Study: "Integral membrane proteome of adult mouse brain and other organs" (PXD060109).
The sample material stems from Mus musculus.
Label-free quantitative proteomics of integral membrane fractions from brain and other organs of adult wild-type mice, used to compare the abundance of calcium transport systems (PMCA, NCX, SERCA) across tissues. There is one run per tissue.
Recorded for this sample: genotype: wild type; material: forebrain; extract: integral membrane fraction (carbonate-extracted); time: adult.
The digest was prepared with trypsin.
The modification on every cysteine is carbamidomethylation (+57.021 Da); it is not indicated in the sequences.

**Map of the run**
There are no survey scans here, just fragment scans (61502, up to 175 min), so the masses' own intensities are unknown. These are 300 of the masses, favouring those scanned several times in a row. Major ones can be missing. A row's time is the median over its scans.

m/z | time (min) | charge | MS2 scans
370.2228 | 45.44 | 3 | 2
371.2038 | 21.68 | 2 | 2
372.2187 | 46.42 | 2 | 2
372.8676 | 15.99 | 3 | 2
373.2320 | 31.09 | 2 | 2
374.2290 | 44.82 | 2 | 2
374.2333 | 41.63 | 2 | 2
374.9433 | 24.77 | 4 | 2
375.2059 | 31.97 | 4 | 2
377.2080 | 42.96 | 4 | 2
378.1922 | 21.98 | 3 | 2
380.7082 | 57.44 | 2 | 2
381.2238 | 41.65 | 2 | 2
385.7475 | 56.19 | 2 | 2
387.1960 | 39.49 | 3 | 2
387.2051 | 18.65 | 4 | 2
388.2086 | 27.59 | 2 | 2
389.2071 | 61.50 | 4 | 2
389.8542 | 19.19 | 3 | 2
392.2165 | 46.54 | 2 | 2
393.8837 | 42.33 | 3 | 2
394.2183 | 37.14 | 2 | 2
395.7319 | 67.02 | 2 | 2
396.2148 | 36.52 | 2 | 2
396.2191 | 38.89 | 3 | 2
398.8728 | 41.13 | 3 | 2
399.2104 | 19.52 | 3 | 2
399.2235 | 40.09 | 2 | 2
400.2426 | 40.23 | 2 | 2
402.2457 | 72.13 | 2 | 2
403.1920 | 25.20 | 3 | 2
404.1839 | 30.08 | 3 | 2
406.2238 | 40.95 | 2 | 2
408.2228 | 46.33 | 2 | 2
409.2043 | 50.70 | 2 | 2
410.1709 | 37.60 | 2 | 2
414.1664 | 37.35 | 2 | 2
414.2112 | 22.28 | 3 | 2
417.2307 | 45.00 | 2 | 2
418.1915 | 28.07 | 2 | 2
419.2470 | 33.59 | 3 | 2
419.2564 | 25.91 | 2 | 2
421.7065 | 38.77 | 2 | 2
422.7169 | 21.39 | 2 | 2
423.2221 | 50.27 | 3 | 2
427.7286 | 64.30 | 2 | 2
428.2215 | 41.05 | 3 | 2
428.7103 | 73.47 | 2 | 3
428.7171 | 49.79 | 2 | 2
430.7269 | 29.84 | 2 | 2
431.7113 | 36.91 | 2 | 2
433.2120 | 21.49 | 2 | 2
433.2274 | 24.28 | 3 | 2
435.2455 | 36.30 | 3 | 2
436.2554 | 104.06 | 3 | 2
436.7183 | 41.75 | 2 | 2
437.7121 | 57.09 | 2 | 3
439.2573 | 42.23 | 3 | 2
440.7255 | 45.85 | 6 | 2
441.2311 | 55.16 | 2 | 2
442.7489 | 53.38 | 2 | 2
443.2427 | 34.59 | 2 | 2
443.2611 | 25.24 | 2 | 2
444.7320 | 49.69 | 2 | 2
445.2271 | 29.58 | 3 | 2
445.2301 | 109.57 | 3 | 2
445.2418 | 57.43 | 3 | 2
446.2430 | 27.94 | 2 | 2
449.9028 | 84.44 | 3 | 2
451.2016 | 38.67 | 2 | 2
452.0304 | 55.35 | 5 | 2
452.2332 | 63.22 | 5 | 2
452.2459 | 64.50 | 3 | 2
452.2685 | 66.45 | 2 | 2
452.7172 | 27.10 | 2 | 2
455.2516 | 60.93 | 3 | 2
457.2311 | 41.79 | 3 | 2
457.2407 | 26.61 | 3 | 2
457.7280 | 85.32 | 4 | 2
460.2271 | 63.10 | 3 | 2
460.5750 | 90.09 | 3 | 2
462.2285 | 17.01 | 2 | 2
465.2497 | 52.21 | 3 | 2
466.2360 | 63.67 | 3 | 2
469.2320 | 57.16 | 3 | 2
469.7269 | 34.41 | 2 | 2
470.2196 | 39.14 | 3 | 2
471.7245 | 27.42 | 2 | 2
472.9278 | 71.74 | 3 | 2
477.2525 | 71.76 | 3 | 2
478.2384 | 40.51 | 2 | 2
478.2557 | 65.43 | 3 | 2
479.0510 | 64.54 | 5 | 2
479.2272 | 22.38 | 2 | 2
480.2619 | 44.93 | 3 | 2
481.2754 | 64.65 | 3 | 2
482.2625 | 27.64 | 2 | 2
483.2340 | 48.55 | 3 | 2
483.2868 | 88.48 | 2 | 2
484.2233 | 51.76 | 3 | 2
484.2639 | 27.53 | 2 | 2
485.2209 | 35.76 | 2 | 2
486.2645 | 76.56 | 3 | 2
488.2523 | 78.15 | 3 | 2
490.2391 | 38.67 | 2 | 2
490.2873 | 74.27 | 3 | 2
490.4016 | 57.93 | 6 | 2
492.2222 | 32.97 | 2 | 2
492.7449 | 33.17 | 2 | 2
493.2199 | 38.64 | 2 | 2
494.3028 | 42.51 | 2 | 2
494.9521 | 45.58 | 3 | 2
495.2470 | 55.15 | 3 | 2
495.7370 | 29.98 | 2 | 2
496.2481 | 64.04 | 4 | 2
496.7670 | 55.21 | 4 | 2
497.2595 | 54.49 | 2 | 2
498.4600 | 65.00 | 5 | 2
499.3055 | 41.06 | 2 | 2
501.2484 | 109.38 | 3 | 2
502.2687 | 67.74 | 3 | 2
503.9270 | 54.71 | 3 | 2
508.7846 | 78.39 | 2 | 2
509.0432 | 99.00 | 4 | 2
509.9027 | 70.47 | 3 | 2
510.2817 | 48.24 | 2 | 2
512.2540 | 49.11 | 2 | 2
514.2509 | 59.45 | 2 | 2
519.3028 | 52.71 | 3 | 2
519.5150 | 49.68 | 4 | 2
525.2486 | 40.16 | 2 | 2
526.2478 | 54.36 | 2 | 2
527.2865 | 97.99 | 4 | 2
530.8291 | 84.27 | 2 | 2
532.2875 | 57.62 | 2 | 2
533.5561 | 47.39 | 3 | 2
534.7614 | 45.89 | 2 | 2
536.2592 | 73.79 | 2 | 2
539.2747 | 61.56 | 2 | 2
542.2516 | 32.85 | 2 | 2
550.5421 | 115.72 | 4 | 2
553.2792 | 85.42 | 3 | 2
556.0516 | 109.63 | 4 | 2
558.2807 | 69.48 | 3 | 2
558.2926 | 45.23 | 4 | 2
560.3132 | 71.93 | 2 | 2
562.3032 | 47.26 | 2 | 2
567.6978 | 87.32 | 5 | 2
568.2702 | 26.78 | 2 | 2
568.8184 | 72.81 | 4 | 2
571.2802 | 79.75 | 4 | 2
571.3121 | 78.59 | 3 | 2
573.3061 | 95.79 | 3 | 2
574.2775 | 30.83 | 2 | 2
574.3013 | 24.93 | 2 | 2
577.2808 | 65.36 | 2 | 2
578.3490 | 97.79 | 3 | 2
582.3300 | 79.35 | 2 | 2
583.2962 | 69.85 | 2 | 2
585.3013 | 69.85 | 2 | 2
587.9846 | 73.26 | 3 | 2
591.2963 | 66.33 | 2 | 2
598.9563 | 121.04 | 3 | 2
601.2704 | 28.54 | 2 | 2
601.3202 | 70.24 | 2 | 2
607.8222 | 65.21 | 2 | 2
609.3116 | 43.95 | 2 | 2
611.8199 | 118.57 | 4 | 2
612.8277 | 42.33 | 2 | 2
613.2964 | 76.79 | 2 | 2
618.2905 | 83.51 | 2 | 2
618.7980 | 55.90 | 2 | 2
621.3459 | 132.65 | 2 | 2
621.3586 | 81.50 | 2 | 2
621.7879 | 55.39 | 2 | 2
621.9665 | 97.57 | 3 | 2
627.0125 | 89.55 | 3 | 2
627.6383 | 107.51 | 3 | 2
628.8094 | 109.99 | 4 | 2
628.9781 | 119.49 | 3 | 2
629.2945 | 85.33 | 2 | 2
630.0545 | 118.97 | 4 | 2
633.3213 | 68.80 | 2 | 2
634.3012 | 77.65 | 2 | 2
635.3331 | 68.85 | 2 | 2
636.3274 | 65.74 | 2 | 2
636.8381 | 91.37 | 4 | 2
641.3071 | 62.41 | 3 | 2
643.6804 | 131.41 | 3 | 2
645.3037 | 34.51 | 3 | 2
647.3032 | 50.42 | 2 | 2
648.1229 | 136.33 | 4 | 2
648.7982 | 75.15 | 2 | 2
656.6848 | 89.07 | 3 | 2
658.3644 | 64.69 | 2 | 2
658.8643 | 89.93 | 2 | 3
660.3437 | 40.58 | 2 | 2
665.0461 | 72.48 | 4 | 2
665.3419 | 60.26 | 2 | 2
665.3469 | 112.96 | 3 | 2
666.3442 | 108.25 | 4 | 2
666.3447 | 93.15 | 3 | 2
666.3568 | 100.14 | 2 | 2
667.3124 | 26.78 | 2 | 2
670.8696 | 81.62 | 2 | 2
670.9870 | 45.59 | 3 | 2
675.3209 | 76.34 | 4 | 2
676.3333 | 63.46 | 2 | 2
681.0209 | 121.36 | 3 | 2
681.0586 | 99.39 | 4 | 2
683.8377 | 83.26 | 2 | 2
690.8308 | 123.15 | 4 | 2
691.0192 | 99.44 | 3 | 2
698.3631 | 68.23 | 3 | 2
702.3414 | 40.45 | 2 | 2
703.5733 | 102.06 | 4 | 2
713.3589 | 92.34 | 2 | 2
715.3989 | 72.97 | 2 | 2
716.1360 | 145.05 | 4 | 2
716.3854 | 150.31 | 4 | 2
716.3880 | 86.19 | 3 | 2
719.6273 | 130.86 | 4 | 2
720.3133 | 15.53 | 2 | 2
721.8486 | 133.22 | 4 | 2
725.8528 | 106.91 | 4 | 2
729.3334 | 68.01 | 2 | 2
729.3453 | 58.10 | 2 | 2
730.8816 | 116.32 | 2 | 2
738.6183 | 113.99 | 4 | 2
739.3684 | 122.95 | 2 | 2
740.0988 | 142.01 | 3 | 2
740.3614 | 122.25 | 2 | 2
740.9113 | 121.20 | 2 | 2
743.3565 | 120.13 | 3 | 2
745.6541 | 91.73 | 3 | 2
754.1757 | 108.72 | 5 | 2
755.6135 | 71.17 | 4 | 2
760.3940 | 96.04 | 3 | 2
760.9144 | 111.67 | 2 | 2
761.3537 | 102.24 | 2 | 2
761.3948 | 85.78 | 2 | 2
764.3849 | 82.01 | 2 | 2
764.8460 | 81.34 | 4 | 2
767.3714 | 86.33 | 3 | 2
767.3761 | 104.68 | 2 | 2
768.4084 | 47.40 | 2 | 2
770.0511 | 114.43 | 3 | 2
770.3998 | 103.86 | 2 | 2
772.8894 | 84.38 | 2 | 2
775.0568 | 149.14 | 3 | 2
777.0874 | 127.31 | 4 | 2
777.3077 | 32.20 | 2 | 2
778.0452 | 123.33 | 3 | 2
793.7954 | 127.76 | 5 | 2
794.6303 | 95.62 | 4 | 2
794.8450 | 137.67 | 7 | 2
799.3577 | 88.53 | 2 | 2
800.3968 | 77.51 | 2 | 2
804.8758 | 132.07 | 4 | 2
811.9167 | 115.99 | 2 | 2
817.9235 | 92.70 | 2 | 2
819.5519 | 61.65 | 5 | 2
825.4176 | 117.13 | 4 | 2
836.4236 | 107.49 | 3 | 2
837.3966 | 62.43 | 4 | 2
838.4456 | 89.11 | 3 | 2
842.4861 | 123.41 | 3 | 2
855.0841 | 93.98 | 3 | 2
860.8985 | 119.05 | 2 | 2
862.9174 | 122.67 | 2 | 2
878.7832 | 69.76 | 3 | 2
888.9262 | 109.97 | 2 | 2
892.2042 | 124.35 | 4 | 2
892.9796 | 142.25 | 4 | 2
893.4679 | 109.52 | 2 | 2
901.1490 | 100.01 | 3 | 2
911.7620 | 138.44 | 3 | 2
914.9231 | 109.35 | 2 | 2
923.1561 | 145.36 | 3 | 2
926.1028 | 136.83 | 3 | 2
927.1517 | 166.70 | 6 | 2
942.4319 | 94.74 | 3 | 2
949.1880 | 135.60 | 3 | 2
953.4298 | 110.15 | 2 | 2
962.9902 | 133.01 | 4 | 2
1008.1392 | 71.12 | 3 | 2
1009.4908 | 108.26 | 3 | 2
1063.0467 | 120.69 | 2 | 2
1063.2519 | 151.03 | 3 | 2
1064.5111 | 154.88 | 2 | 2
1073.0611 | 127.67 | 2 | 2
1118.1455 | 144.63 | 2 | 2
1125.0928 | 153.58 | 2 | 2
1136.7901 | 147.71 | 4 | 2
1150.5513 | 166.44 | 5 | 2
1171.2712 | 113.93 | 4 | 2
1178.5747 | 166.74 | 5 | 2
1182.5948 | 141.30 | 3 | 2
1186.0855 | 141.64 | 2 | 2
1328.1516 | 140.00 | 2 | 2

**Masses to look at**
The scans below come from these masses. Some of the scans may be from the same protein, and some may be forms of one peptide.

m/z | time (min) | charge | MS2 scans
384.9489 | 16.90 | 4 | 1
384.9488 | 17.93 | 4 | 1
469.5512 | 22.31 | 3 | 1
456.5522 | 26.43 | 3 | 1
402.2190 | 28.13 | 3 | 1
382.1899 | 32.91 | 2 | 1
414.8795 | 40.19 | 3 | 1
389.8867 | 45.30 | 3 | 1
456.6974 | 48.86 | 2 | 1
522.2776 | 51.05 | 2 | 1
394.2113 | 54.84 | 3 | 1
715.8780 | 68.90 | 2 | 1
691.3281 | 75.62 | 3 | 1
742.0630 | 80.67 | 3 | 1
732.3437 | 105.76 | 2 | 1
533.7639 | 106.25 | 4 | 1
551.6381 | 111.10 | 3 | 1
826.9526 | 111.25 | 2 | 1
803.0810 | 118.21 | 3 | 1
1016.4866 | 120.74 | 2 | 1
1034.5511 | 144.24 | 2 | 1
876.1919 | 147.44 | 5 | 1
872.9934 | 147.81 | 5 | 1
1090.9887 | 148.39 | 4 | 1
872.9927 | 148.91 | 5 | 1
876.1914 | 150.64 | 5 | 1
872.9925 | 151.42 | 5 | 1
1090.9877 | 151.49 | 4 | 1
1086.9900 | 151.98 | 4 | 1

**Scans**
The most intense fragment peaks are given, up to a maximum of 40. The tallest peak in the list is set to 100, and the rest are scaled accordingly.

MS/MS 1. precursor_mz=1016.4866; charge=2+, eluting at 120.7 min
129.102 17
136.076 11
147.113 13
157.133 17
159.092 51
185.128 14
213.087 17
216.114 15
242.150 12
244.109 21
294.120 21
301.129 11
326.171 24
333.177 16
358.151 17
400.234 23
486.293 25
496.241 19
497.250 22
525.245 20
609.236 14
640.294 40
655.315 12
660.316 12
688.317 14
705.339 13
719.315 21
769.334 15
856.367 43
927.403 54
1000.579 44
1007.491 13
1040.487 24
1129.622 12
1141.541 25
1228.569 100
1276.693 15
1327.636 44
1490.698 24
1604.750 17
Putative IDs: {"ALGWNYVSTLASEGSYGEK": "very high"}
What each peak is: 129.102 [y1-H2O] | 136.076 [imm. Y] | 147.113 [y1] | 157.133 [a2] | 159.092 [imm. W] | 185.128 [b2] | 216.114 [internal GW-CO] | 242.150 [b3] | 244.109 [internal GW] | 301.129 [internal WN] | 333.177 [y3] | 358.151 [internal GWN] | 496.241 [y4] | 525.245 [b5-NH3] | 640.294 [y6] | 655.315 [y13-H2O++] | 705.339 [b6] | 769.334 [y7] | 856.367 [y8] | 927.403 [y9] | 1040.487 [y10] | 1141.541 [y11] | 1228.569 [y12] | 1327.636 [y13] | 1490.698 [y14] | 1604.750 [y15]

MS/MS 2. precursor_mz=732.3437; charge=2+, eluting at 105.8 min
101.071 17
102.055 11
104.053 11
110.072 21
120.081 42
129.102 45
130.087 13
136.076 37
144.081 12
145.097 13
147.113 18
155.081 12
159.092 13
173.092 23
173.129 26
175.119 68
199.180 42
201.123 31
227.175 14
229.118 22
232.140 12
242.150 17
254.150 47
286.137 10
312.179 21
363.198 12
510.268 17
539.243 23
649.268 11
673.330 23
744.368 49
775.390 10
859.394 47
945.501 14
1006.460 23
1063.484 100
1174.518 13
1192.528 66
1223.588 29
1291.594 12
Putative IDs: {"ATVEGFDAYFTSR": "very high"}
What each peak is: 102.055 [imm. E] | 120.081 [imm. F] | 136.076 [imm. Y] | 145.097 [a2] | 155.081 [b2-H2O] | 173.092 [b2] | 173.129 [internal TV-CO] | 175.119 [y1] | 201.123 [internal TV] | 229.118 [internal VE] | 254.150 [b3-H2O] | 286.137 [internal VEG] | 363.198 [y3] | 510.268 [y4] | 673.330 [y5] | 744.368 [y6] | 859.394 [y7] | 1006.460 [y8] | 1063.484 [y9] | 1174.518 [y10-H2O] | 1192.528 [y10] | 1291.594 [y11]

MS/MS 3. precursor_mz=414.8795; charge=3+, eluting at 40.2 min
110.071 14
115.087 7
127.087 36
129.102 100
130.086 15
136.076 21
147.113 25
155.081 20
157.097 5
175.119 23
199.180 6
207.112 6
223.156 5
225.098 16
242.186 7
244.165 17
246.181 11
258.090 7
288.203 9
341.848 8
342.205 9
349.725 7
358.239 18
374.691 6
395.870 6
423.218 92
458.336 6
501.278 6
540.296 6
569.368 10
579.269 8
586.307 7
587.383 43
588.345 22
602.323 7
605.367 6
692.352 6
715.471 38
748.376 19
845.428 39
Putative IDs: {"GPSGVPCGDIKR": "high"}
What each peak is: 127.087 [a2] | 155.081 [b2] | 175.119 [y1] | 374.691 [y6++] | 395.870 [y11+++] | 423.218 [y7++] | 588.345 [y5] | 748.376 [y6] | 845.428 [y7]

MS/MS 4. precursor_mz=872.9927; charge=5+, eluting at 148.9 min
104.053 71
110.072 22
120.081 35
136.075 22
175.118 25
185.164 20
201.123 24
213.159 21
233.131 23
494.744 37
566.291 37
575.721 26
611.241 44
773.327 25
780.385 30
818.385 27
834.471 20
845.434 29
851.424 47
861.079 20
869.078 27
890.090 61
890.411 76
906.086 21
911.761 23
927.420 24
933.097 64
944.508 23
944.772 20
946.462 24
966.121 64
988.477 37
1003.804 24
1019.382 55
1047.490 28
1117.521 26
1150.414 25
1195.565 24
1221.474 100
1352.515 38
Putative IDs: {"ELHDMFMDMAMLVESQGEM[+15.9949]IDRIEYNVEHAVDYVER": "high", "ELHDMFMDMAM[+15.9949]LVESQGEMIDRIEYNVEHAVDYVER": "very low"}
These differ only in where the modification sits.
What each peak is, taking the likeliest candidate: 104.053 [imm. M] | 110.072 [imm. H] | 120.081 [imm. F] | 136.075 [imm. Y] | 175.118 [y1] | 185.164 [internal LV-CO] | 213.159 [internal LV] | 494.744 [y8++] | 566.291 [y4] | 575.721 [b9++] | 611.241 [b10++] | 773.327 [b6] | 780.385 [y6] | 818.385 [y20+++] | 851.424 [y7] | 861.079 [y21+++] | 890.090 [y22+++] | 933.097 [y23+++] | 946.462 [y15++] | 966.121 [y24+++] | 988.477 [y8] | 1003.804 [y25+++] | 1019.382 [b8] | 1047.490 [y26+++] | 1117.521 [y9] | 1150.414 [b9] | 1221.474 [b10] | 1352.515 [b11]

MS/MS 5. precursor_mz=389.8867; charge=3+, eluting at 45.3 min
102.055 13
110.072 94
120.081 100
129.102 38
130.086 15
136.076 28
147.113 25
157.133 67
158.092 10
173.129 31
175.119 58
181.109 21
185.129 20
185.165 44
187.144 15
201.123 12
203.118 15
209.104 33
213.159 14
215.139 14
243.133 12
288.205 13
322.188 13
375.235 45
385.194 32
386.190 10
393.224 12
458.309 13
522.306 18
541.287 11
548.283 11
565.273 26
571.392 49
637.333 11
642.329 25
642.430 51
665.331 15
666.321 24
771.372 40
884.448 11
Putative IDs: {"AIVLETTQHR": "very high"}
What each peak is: 102.055 [imm. E] | 110.072 [imm. H] | 157.133 [a2] | 158.092 [y1-NH3] | 175.119 [y1] | 185.129 [b2] | 386.190 [y6++] | 541.287 [y4] | 642.329 [y5] | 771.372 [y6] | 884.448 [y7]
Likely also present: HALVALR (2+, m/z 390.25): 209.104 [b2] | 288.205 [y2] | 322.188 [b3] | 458.309 [y4] | 571.392 [y5] | 642.430 [y6]

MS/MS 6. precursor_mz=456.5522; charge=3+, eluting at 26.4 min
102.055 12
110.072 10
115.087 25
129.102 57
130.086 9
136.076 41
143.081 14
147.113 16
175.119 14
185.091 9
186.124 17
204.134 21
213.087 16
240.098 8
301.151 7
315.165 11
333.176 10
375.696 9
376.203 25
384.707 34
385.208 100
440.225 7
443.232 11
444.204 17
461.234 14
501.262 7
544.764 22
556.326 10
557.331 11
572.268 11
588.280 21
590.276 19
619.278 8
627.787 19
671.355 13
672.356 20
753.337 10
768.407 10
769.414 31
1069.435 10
Putative IDs: {"IGKDSNYEQEGK": "very high"}
What each peak is: 102.055 [imm. E] | 129.102 [y1-H2O] | 130.086 [y1-NH3] | 136.076 [imm. Y] | 147.113 [y1] | 186.124 [y2-H2O] | 204.134 [y2] | 301.151 [internal GKD] | 315.165 [y3-H2O] | 333.176 [y3] | 444.204 [y4-NH3] | 461.234 [y4] | 501.262 [b5] | 572.268 [y5-H2O] | 590.276 [y5] | 619.278 [y11-NH3++] | 627.787 [y11++] | 753.337 [y6] | 1069.435 [y9]

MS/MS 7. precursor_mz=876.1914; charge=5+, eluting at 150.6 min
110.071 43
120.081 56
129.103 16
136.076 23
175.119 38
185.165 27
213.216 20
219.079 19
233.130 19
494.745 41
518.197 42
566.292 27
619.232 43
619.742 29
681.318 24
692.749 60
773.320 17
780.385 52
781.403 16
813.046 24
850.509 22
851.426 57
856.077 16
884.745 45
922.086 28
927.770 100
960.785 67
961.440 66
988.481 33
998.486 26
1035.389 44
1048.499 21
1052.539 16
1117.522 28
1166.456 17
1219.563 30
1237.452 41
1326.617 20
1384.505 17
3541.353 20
Relative to scan 4, the neutral mass is about 15.99 Da heavier. Recurring here: scan 4's b6, y1, y4, y6, y7, y8, y8++ and y9. Shifted by that mass, divided by the ion's charge: scan 4's b8 to 1035.389, b10 to 1237.452, b10++ to 619.232.
Putative IDs: {"ELHDMFM[+15.9949]DMAM[+15.9949]LVESQGEMIDRIEYNVEHAVDYVER": "moderate", "ELHDM[+15.9949]FMDMAM[+15.9949]LVESQGEMIDRIEYNVEHAVDYVER": "very low"}
These differ only in where the modification sits.
What each peak is, taking the likeliest candidate: 110.071 [imm. H] | 120.081 [imm. F] | 136.076 [imm. Y] | 175.119 [y1] | 219.079 [internal AM[+15.9949]] | 494.745 [y8++] | 518.197 [b8++] | 566.292 [y4] | 619.232 [b10++] | 681.318 [y5] | 692.749 [b11++] | 773.320 [b6] | 780.385 [y6] | 813.046 [y20+++] | 851.426 [y7] | 884.745 [y22+++] | 927.770 [y23+++] | 960.785 [y24+++] | 988.481 [y8] | 998.486 [y25+++] | 1035.389 [b8] | 1117.522 [y9] | 1237.452 [b10] | 1326.617 [y22++] | 1384.505 [b11]

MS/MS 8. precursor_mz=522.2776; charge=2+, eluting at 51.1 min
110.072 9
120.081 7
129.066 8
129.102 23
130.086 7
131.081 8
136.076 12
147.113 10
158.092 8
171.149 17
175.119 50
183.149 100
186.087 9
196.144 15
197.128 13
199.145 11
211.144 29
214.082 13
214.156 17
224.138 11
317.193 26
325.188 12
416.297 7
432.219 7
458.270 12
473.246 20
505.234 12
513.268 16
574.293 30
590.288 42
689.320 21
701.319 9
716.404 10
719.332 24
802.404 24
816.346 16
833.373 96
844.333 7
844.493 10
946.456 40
Putative IDs: {"QLLDTPNSR": "very high"}
What each peak is: 158.092 [y1-NH3] | 175.119 [y1] | 214.156 [a2] | 224.138 [b2-H2O] | 473.246 [y4] | 513.268 [precursor-H2O++] | 574.293 [y5] | 689.320 [y6] | 802.404 [y7]

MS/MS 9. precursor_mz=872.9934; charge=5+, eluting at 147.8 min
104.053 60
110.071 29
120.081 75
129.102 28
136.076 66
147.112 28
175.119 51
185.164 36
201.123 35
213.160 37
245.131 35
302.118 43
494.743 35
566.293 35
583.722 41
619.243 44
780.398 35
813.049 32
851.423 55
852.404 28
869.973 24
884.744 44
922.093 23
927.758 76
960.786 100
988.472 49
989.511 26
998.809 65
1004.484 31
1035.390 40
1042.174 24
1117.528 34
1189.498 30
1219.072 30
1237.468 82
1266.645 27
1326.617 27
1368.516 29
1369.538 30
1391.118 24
Same precursor as scan 4. A modification may sit on another residue here, which would move the fragments between the two sites. Shared peaks include that scan's y1, y4, y6, y7, y8, y8++ and y9.
Putative IDs: {"ELHDM[+15.9949]FMDMAMLVESQGEMIDRIEYNVEHAVDYVER": "low", "ELHDMFM[+15.9949]DMAMLVESQGEMIDRIEYNVEHAVDYVER": "very low"}
These differ only in where the modification sits.
What each peak is, taking the likeliest candidate: 104.053 [imm. M] | 110.071 [imm. H] | 120.081 [imm. F] | 136.076 [imm. Y] | 175.119 [y1] | 185.164 [internal LV-CO] | 213.160 [internal LV] | 245.131 [internal ML] | 494.743 [y8++] | 566.293 [y4] | 583.722 [b9++] | 619.243 [b10++] | 780.398 [y6] | 813.049 [y20+++] | 851.423 [y7] | 884.744 [y22+++] | 927.758 [y23+++] | 960.786 [y24+++] | 988.472 [y8] | 1035.390 [b8] | 1042.174 [y26+++] | 1117.528 [y9] | 1219.072 [y20++] | 1237.468 [b10] | 1326.617 [y22++] | 1368.516 [b11] | 1391.118 [y23++]

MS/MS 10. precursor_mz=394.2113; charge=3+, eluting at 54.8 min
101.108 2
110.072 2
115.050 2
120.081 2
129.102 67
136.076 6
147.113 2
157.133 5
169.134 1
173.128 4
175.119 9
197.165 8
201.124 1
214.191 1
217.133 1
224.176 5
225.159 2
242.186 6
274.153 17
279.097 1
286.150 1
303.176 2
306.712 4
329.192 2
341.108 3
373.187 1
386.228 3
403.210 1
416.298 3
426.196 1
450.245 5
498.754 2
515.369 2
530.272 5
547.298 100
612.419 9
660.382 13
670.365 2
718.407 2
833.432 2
Putative IDs: unknown

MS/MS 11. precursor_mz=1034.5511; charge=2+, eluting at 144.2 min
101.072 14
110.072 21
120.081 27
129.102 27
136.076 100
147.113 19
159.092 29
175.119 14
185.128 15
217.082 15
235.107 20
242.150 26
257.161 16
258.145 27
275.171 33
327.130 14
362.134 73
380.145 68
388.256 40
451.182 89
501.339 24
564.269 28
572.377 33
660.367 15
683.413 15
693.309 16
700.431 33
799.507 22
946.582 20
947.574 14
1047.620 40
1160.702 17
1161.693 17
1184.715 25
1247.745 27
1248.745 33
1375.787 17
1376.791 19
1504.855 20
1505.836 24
Putative IDs: {"DTYALEQSLTFVQALIQK": "very high"}
What each peak is: 101.072 [imm. Q] | 120.081 [imm. F] | 129.102 [y1-H2O] | 136.076 [imm. Y] | 147.113 [y1] | 185.128 [internal AL] | 217.082 [b2] | 235.107 [internal YA] | 242.150 [internal IQ] | 257.161 [y2-H2O] | 258.145 [y2-NH3] | 275.171 [y2] | 362.134 [b3-H2O] | 380.145 [b3] | 388.256 [y3] | 451.182 [b4] | 501.339 [y4] | 564.269 [b5] | 572.377 [y5] | 683.413 [y6-NH3] | 693.309 [b6] | 700.431 [y6] | 799.507 [y7] | 946.582 [y8] | 1047.620 [y9] | 1160.702 [y10] | 1247.745 [y11] | 1248.745 [y11 isotope] | 1375.787 [y12] | 1376.791 [y12 isotope]

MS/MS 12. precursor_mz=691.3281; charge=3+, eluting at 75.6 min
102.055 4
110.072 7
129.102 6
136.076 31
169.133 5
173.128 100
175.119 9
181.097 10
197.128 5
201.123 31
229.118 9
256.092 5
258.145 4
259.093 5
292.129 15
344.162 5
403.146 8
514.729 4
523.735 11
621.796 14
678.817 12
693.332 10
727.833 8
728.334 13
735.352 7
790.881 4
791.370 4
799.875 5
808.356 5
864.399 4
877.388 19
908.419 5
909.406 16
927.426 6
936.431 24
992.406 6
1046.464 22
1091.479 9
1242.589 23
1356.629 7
Putative IDs: {"SLGSEEINPVHTDNFQER": "very high"}
What each peak is: 102.055 [imm. E] | 110.072 [imm. H] | 169.133 [internal PV-CO] | 173.128 [a2] | 175.119 [y1] | 197.128 [internal PV] | 201.123 [b2] | 258.145 [b3] | 259.093 [internal EE] | 403.146 [internal GSEE] | 514.729 [y8-H2O++] | 523.735 [y8++] | 621.796 [y10++] | 678.817 [y11++] | 693.332 [y5] | 735.352 [y12++] | 790.881 [y13-H2O++] | 791.370 [y13-NH3++] | 799.875 [y13++] | 808.356 [y6] | 864.399 [y14++] | 909.406 [y7] | 936.431 [y16++] | 1046.464 [y8] | 1242.589 [y10] | 1356.629 [y11]

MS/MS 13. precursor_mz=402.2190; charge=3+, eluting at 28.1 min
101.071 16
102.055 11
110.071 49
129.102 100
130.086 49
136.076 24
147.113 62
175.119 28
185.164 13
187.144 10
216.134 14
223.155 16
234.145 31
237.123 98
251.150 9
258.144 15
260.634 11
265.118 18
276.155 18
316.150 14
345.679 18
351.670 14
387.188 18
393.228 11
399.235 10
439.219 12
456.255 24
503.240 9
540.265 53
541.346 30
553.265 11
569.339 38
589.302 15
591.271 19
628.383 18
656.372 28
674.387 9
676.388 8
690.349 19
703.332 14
Putative IDs: {"HLDHQAAALTK": "very high"}
What each peak is: 101.071 [imm. Q] | 110.071 [imm. H] | 129.102 [y1-H2O] | 130.086 [y1-NH3] | 147.113 [y1] | 223.155 [a2] | 251.150 [b2] | 316.150 [b5++] | 351.670 [b6++] | 387.188 [b7++] | 503.240 [b4]
Likely also present: RLEGLSK (2+, m/z 401.74): 234.145 [y2] | 399.235 [b3] | 456.255 [b4] | 569.339 [b5] | 656.372 [b6]

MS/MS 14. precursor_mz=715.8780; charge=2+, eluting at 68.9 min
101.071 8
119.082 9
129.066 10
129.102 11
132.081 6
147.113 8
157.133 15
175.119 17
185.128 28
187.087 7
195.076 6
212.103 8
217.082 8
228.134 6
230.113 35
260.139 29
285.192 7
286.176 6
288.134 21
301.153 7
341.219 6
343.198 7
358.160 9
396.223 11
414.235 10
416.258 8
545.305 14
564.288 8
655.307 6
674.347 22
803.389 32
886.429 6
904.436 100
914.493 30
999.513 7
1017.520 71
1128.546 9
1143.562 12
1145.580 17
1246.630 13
Putative IDs: {"LATQLTEEEQIR": "very high"}
What each peak is: 101.071 [imm. Q] | 157.133 [a2] | 175.119 [y1] | 185.128 [b2] | 212.103 [internal TQ-H2O] | 230.113 [internal TQ] | 286.176 [b3] | 301.153 [internal ATQ] | 343.198 [internal TQL] | 396.223 [b4-H2O] | 414.235 [b4] | 416.258 [y3] | 545.305 [y4] | 564.288 [y9-H2O++] | 674.347 [y5] | 803.389 [y6] | 886.429 [y7-H2O] | 904.436 [y7] | 999.513 [y8-H2O] | 1017.520 [y8] | 1128.546 [y9-NH3] | 1143.562 [b10] | 1145.580 [y9] | 1246.630 [y10]

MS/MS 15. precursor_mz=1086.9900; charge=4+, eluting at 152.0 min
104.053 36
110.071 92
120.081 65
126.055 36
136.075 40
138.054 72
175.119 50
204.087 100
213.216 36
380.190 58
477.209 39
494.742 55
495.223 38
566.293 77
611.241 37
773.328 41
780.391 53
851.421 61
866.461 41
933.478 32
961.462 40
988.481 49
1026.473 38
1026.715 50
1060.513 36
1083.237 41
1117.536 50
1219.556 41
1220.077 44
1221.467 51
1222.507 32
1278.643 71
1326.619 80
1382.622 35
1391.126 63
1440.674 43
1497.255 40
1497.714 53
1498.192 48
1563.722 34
Against scan 4, the neutral mass is about 16.00 Da lighter. Recurring here: that scan's b10++, y1, y4, y6, y7, y8, y8++ and y9.
Putative IDs: {"ELHDMFMDMAMLVESQGEMIDRIEYNVEHAVDYVER": "high"}
What each peak is: 104.053 [imm. M] | 110.071 [imm. H] | 120.081 [imm. F] | 136.075 [imm. Y] | 175.119 [y1] | 380.190 [b3] | 477.209 [b4-H2O] | 494.742 [y8++] | 495.223 [b4] | 566.293 [y4] | 611.241 [b10++] | 773.328 [b6] | 780.391 [y6] | 851.421 [y7] | 988.481 [y8] | 1060.513 [y17++] | 1117.536 [y9] | 1221.467 [b10] | 1326.619 [y22++] | 1382.622 [y23-NH3++] | 1391.126 [y23++] | 1440.674 [y24++]

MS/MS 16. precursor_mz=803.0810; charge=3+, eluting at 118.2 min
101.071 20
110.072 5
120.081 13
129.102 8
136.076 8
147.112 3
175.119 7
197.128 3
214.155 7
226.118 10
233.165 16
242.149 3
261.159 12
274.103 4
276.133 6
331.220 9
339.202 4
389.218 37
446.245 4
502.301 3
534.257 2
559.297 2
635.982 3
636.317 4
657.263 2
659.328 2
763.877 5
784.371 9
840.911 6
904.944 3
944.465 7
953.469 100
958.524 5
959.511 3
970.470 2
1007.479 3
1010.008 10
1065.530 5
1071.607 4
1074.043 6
Putative IDs: {"LFQIPQISYASTAPELSDDRR": "very high"}
What each peak is: 101.071 [imm. Q] | 120.081 [imm. F] | 136.076 [imm. Y] | 175.119 [y1] | 214.155 [internal QI-CO] | 226.118 [internal PQ] | 233.165 [a2] | 242.149 [internal QI] | 261.159 [b2] | 276.133 [internal FQ] | 331.220 [y2] | 339.202 [internal QIP] | 389.218 [b3] | 446.245 [y3] | 502.301 [b4] | 659.328 [y12++] | 784.371 [y14++] | 840.911 [y15++] | 904.944 [y16++] | 944.465 [y17-H2O++] | 953.469 [y17++] | 1010.008 [y18++] | 1065.530 [y19-NH3++] | 1074.043 [y19++]

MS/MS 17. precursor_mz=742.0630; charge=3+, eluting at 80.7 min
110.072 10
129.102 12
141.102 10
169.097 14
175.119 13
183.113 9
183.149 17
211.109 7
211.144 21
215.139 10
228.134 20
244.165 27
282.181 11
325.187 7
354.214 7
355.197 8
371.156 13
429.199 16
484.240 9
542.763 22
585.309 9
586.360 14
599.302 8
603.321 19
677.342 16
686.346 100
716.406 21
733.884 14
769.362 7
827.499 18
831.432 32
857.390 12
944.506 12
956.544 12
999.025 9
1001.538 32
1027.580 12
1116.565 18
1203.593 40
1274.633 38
Putative IDs: {"INPLHQHEDIAEGAITIQPK": "high"}
What each peak is: 110.072 [imm. H] | 129.102 [y1-H2O] | 211.109 [b2-NH3] | 228.134 [b2] | 244.165 [y2] | 325.187 [b3] | 354.214 [y3-H2O] | 355.197 [y3-NH3] | 429.199 [internal EDIA] | 542.763 [b9++] | 586.360 [y5] | 599.302 [b10++] | 827.499 [y8] | 956.544 [y9] | 999.025 [y18++] | 1027.580 [y10]

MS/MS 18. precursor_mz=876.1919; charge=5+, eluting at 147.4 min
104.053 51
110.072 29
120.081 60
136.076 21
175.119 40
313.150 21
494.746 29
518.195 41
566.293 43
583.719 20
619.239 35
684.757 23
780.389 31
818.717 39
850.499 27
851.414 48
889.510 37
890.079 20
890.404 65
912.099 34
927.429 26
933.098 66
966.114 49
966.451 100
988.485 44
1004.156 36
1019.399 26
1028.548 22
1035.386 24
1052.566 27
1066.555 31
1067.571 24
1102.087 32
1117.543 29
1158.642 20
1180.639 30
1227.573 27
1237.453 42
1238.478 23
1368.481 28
Putative IDs: {"ELHDM[+15.9949]FMDMAMLVESQGEM[+15.9949]IDRIEYNVEHAVDYVER": "very low", "ELHDMFM[+15.9949]DMAMLVESQGEM[+15.9949]IDRIEYNVEHAVDYVER": "very low", "ELHDMFMDM[+15.9949]AMLVESQGEM[+15.9949]IDRIEYNVEHAVDYVER": "very low", "ELHDM[+15.9949]FMDMAM[+15.9949]LVESQGEMIDRIEYNVEHAVDYVER": "very low"}
These differ only in where the modification sits.
What each peak is, taking the likeliest candidate: 104.053 [imm. M] | 110.072 [imm. H] | 120.081 [imm. F] | 136.076 [imm. Y] | 175.119 [y1] | 494.746 [y8++] | 518.195 [b8++] | 566.293 [y4] | 583.719 [b9++] | 619.239 [b10++] | 684.757 [b11++] | 780.389 [y6] | 851.414 [y7] | 890.079 [y22+++] | 933.098 [y23+++] | 966.114 [y24+++] | 966.451 [y24+++ isotope] | 988.485 [y8] | 1035.386 [b8] | 1117.543 [y9] | 1237.453 [b10]

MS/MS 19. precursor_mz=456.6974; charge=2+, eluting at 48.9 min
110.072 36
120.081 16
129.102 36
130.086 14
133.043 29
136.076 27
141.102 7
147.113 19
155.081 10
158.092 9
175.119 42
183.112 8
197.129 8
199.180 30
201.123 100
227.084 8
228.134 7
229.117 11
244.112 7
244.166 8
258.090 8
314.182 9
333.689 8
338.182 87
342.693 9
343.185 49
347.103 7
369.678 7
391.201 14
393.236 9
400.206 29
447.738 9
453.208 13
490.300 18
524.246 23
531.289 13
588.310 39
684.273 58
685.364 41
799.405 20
Putative IDs: {"DLCADYR": "very high"}
What each peak is: 133.043 [imm. C(cam)] | 136.076 [imm. Y] | 158.092 [y1-NH3] | 175.119 [y1] | 201.123 [a2] | 229.117 [b2] | 338.182 [y2] | 347.103 [internal CAD] | 453.208 [y3] | 524.246 [y4] | 684.273 [y5]

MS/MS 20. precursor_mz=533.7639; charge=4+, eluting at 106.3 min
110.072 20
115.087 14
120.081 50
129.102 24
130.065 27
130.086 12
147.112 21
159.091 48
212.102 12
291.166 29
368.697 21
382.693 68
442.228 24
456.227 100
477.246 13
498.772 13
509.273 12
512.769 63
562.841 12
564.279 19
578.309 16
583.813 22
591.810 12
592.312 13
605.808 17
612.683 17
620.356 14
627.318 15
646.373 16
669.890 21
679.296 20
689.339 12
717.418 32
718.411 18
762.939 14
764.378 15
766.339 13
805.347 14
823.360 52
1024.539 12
Putative IDs: {"RADQVGHFLWVGSDSWGSK": "very high"}
What each peak is: 110.072 [imm. H] | 120.081 [imm. F] | 129.102 [y1-H2O] | 130.086 [y1-NH3] | 147.112 [y1] | 159.091 [imm. W] | 291.166 [y3] | 382.693 [b7++] | 456.227 [b8++] | 477.246 [y4] | 512.769 [b9++] | 564.279 [y5] | 605.808 [b10++] | 627.318 [b6] | 679.296 [y6] | 764.378 [b7] | 766.339 [y7] | 805.347 [y8-H2O] | 823.360 [y8] | 1024.539 [b9]

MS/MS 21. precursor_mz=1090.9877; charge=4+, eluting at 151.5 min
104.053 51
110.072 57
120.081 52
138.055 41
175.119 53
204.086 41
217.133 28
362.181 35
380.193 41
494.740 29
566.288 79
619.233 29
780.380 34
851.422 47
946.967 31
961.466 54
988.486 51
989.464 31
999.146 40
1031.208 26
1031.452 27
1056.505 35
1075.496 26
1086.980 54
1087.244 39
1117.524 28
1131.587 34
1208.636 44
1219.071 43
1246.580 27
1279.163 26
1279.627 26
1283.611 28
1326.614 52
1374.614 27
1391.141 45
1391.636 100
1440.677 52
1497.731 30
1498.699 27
Putative IDs: {"ELHDMFMDM[+15.9949]AMLVESQGEMIDRIEYNVEHAVDYVER": "very low", "ELHDMFM[+15.9949]DMAMLVESQGEMIDRIEYNVEHAVDYVER": "very low", "ELHDM[+15.9949]FMDMAMLVESQGEMIDRIEYNVEHAVDYVER": "very low", "ELHDMFMDMAM[+15.9949]LVESQGEMIDRIEYNVEHAVDYVER": "very low"}
These differ only in where the modification sits.
What each peak is, taking the likeliest candidate: 104.053 [imm. M] | 110.072 [imm. H] | 120.081 [imm. F] | 175.119 [y1] | 362.181 [b3-H2O] | 380.193 [b3] | 494.740 [y8++] | 566.288 [y4] | 619.233 [b10++] | 780.380 [y6] | 851.422 [y7] | 988.486 [y8] | 1117.524 [y9] | 1219.071 [y20++] | 1326.614 [y22++] | 1391.141 [y23++] | 1391.636 [y23++ isotope] | 1440.677 [y24++]

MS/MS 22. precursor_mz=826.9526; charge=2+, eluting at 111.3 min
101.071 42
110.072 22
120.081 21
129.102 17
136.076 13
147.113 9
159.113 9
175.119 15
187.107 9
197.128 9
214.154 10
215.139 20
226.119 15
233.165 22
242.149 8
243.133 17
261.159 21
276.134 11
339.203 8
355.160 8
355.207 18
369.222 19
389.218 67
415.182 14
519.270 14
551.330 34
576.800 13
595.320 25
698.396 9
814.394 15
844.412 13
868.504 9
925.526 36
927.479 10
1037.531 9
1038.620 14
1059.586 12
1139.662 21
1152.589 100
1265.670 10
Putative IDs: {"IEGDVTLGGLFPVHAK": "very high"}
What each peak is: 110.072 [imm. H] | 120.081 [imm. F] | 129.102 [y1-H2O] | 147.113 [y1] | 215.139 [a2] | 243.133 [b2] | 355.207 [y3] | 415.182 [b4] | 551.330 [y5] | 698.396 [y6] | 868.504 [y8] | 925.526 [y9] | 1139.662 [y11]

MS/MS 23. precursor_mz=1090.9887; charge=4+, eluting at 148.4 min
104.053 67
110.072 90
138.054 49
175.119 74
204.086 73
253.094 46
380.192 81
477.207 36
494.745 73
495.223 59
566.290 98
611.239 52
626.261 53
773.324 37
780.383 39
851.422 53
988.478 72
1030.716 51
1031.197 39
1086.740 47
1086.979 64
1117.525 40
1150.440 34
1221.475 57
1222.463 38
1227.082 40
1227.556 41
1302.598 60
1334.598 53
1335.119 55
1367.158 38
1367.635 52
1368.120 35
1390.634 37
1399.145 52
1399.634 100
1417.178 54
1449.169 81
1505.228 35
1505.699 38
Same neutral mass as scan 4, in a different charge state. Recurring here: scan 4's b10++, y1, y4, y6, y7, y8, y8++ and y9.
Putative IDs: {"ELHDMFMDMAMLVESQGEM[+15.9949]IDRIEYNVEHAVDYVER": "high"}
What each peak is: 104.053 [imm. M] | 110.072 [imm. H] | 175.119 [y1] | 253.094 [internal HD] | 380.192 [b3] | 477.207 [b4-H2O] | 494.745 [y8++] | 495.223 [b4] | 566.290 [y4] | 611.239 [b10++] | 626.261 [b5] | 773.324 [b6] | 780.383 [y6] | 851.422 [y7] | 988.478 [y8] | 1086.740 [precursor-NH3++++] | 1117.525 [y9] | 1150.440 [b9] | 1221.475 [b10] | 1227.082 [y20++] | 1227.556 [b31+++] | 1334.598 [y22++] | 1390.634 [y23-NH3++] | 1399.145 [y23++] | 1505.228 [y25++]

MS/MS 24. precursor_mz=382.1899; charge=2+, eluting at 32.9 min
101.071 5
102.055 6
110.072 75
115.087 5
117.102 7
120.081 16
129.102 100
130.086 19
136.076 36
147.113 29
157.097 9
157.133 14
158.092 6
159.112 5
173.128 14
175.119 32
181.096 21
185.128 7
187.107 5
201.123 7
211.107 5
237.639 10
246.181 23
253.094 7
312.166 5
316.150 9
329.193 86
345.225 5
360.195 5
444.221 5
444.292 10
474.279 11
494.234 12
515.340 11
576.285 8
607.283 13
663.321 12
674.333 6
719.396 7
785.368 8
Putative IDs: {"GVYDPGR": "high"}
What each peak is: 129.102 [a2] | 136.076 [imm. Y] | 157.097 [b2] | 158.092 [y1-NH3] | 175.119 [y1] | 312.166 [y3-NH3] | 329.193 [y3] | 444.221 [y4] | 607.283 [y5]

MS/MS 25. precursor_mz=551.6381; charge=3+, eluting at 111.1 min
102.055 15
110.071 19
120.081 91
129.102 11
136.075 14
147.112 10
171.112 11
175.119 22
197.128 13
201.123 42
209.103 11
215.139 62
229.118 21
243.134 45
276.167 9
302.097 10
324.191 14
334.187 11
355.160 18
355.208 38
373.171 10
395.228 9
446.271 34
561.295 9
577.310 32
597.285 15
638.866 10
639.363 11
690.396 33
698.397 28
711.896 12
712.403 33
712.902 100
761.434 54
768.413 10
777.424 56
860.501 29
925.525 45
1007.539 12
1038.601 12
Same neutral mass as scan 22, in a different charge state and at about the same time. Recurring here: scan 22's b2, y1, y3, y6 and y9.
Putative IDs: {"IEGDVTLGGLFPVHAK": "high"}
What each peak is: 102.055 [imm. E] | 110.071 [imm. H] | 120.081 [imm. F] | 129.102 [y1-H2O] | 147.112 [y1] | 201.123 [y2-NH3] | 215.139 [a2] | 243.134 [b2] | 276.167 [y5++] | 302.097 [internal EGD] | 334.187 [internal PVH] | 355.208 [y3] | 373.171 [internal GDVT] | 597.285 [b6-H2O] | 698.397 [y6] | 925.525 [y9] | 1038.601 [y10]

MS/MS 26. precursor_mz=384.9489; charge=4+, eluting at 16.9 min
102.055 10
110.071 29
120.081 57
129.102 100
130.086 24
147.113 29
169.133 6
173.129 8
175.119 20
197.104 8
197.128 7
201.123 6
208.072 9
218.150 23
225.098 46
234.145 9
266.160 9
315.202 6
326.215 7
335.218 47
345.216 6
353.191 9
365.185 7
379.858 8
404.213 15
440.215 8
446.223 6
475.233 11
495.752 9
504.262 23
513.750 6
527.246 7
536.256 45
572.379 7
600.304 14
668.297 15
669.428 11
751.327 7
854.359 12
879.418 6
Putative IDs: {"LSHKPSDRPN[+0.9840]GEAK": "high"}
What each peak is: 102.055 [imm. E] | 110.071 [imm. H] | 129.102 [y1-H2O] | 130.086 [y1-NH3] | 147.113 [y1] | 173.129 [a2] | 201.123 [b2] | 218.150 [y2] | 353.191 [internal SHK] | 404.213 [y4] | 446.223 [y12+++] | 475.233 [y13+++] | 527.246 [y10-H2O++] | 536.256 [y10++] | 600.304 [y11++] | 668.297 [internal PSDRPN[+0.9840]]

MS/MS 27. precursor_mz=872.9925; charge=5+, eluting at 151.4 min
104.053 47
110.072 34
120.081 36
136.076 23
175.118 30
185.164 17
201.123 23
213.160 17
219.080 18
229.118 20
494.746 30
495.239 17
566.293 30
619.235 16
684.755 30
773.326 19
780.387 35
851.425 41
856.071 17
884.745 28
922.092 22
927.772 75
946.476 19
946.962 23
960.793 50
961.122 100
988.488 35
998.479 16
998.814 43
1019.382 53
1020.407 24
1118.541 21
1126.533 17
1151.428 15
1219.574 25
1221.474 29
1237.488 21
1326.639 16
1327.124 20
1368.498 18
Putative IDs: {"ELHDMFMDMAM[+15.9949]LVESQGEMIDRIEYNVEHAVDYVER": "low", "ELHDMFMDM[+15.9949]AMLVESQGEMIDRIEYNVEHAVDYVER": "very low", "ELHDMFM[+15.9949]DMAMLVESQGEMIDRIEYNVEHAVDYVER": "very low"}
These differ only in where the modification sits.
What each peak is, taking the likeliest candidate: 104.053 [imm. M] | 110.072 [imm. H] | 120.081 [imm. F] | 136.076 [imm. Y] | 175.118 [y1] | 185.164 [internal LV-CO] | 201.123 [internal VE-CO] | 213.160 [internal LV] | 219.080 [internal AM[+15.9949]] | 229.118 [internal VE] | 494.746 [y8++] | 566.293 [y4] | 684.755 [b11++] | 773.326 [b6] | 780.387 [y6] | 851.425 [y7] | 884.745 [y22+++] | 927.772 [y23+++] | 946.476 [y15++] | 960.793 [y24+++] | 961.122 [y24+++ isotope] | 988.488 [y8] | 998.479 [y25+++] | 998.814 [y25+++ isotope] | 1019.382 [b8] | 1221.474 [b10] | 1326.639 [y22++] | 1368.498 [b11]

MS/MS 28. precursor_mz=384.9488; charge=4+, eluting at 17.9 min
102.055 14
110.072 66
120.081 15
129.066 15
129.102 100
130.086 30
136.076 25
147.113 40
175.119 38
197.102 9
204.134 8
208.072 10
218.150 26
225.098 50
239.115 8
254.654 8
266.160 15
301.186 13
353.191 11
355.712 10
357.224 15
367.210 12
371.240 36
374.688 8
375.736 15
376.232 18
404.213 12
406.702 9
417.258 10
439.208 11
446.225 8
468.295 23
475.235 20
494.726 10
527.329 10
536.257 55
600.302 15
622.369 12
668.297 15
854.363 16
Same precursor as scan 26. Recurring here: that scan's y1, y2, y4, y10++, y11++, y12+++ and y13+++.
Putative IDs: {"LSHKPSDRPN[+0.9840]GEAK": "high"}
What each peak is: 102.055 [imm. E] | 110.072 [imm. H] | 129.102 [y1-H2O] | 130.086 [y1-NH3] | 147.113 [y1] | 218.150 [y2] | 353.191 [internal SHK] | 374.688 [b7-NH3++] | 404.213 [y4] | 446.225 [y12+++] | 475.235 [y13+++] | 536.257 [y10++] | 600.302 [y11++] | 668.297 [internal PSDRPN[+0.9840]]

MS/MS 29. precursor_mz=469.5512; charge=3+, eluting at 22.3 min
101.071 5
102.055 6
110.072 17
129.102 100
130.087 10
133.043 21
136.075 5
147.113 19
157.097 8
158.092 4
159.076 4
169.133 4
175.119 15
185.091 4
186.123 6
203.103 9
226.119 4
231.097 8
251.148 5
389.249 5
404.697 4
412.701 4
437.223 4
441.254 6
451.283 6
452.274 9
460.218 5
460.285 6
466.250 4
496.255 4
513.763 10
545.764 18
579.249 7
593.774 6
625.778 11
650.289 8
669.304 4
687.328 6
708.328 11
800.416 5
Putative IDs: {"GVCPEM[+15.9949]EQAGGKK": "high"}
What each peak is: 101.071 [imm. Q] | 102.055 [imm. E] | 129.102 [a2] | 130.087 [y1-NH3] | 133.043 [imm. C(cam)] | 147.113 [y1] | 157.097 [b2] | 186.123 [internal GK] | 389.249 [y4] | 460.285 [y5] | 513.763 [y10-CH4SO++] | 545.764 [y10++] | 593.774 [y11-CH4SO++] | 625.778 [y11++]

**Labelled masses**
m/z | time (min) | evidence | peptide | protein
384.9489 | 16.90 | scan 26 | LSHKPSDRPN[+0.9840]GEAK | Grm7
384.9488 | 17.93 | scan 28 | LSHKPSDRPN[+0.9840]GEAK | Grm7
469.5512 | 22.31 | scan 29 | GVCPEM[+15.9949]EQAGGKK | Grm7
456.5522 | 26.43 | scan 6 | IGKDSNYEQEGK | Grm7
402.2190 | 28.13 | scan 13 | HLDHQAAALTK | Cx3cl1
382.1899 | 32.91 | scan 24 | GVYDPGR | Rnf11
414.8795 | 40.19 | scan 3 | GPSGVPCGDIKR | Grm7
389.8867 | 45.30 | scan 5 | AIVLETTQHR | Cx3cl1
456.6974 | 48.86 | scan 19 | DLCADYR | Grm7
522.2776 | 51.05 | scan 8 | QLLDTPNSR | Grm7
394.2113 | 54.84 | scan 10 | no label | -
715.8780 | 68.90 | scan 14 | LATQLTEEEQIR | Rnf11
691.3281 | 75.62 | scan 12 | SLGSEEINPVHTDNFQER | Cx3cl1
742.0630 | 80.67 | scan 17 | INPLHQHEDIAEGAITIQPK | Grm7
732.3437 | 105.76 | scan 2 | ATVEGFDAYFTSR | Grm7
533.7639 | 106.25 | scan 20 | RADQVGHFLWVGSDSWGSK | Grm7
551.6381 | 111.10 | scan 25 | IEGDVTLGGLFPVHAK | Grm7
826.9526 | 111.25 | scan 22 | IEGDVTLGGLFPVHAK | Grm7
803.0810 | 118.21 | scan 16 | LFQIPQISYASTAPELSDDRR | Grm7
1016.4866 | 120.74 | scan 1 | ALGWNYVSTLASEGSYGEK | Grm7
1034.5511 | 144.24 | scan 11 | DTYALEQSLTFVQALIQK | Grm7
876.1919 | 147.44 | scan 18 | ELHDM[+15.9949]FMDMAMLVESQGEM[+15.9949]IDRIEYNVEHAVDYVER (site uncertain) | Stx1a
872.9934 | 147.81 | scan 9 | ELHDM[+15.9949]FMDMAMLVESQGEMIDRIEYNVEHAVDYVER (site uncertain) | Stx1a
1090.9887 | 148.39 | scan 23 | ELHDMFMDMAMLVESQGEM[+15.9949]IDRIEYNVEHAVDYVER | Stx1a
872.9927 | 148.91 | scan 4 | ELHDMFMDMAMLVESQGEM[+15.9949]IDRIEYNVEHAVDYVER (site uncertain) | Stx1a
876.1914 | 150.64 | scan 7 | ELHDMFM[+15.9949]DMAM[+15.9949]LVESQGEMIDRIEYNVEHAVDYVER (site uncertain) | Stx1a
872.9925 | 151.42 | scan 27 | ELHDMFMDMAM[+15.9949]LVESQGEMIDRIEYNVEHAVDYVER (site uncertain) | Stx1a
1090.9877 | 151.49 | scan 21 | ELHDMFMDM[+15.9949]AMLVESQGEMIDRIEYNVEHAVDYVER (site uncertain) | Stx1a
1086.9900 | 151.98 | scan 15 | ELHDMFMDMAMLVESQGEMIDRIEYNVEHAVDYVER | Stx1a

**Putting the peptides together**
- Scans 1, 2, 3, 6, 8, 11, 16, 17, 19, 20, 22, 25, 26, 28 and 29: 13 peptides of Metabotropic glutamate receptor 7 (Grm7, Q68ED2). These scans cover residues 45-72, 112-129, 171-191, 215-233, 273-281, 301-339, 341-353, 396-407, 428-447 and 876-889 of its 915 residues.
- Scans 5, 12 and 13: 3 peptides of Fractalkine (Cx3cl1, O35188). These scans cover residues 62-71, 88-98 and 259-276 of its 395 residues.
- Scans 14 and 24: 2 peptides of RING finger protein 11 (Rnf11, Q9QYK7). These scans cover residues 58-69 and 83-89 of its 154 residues.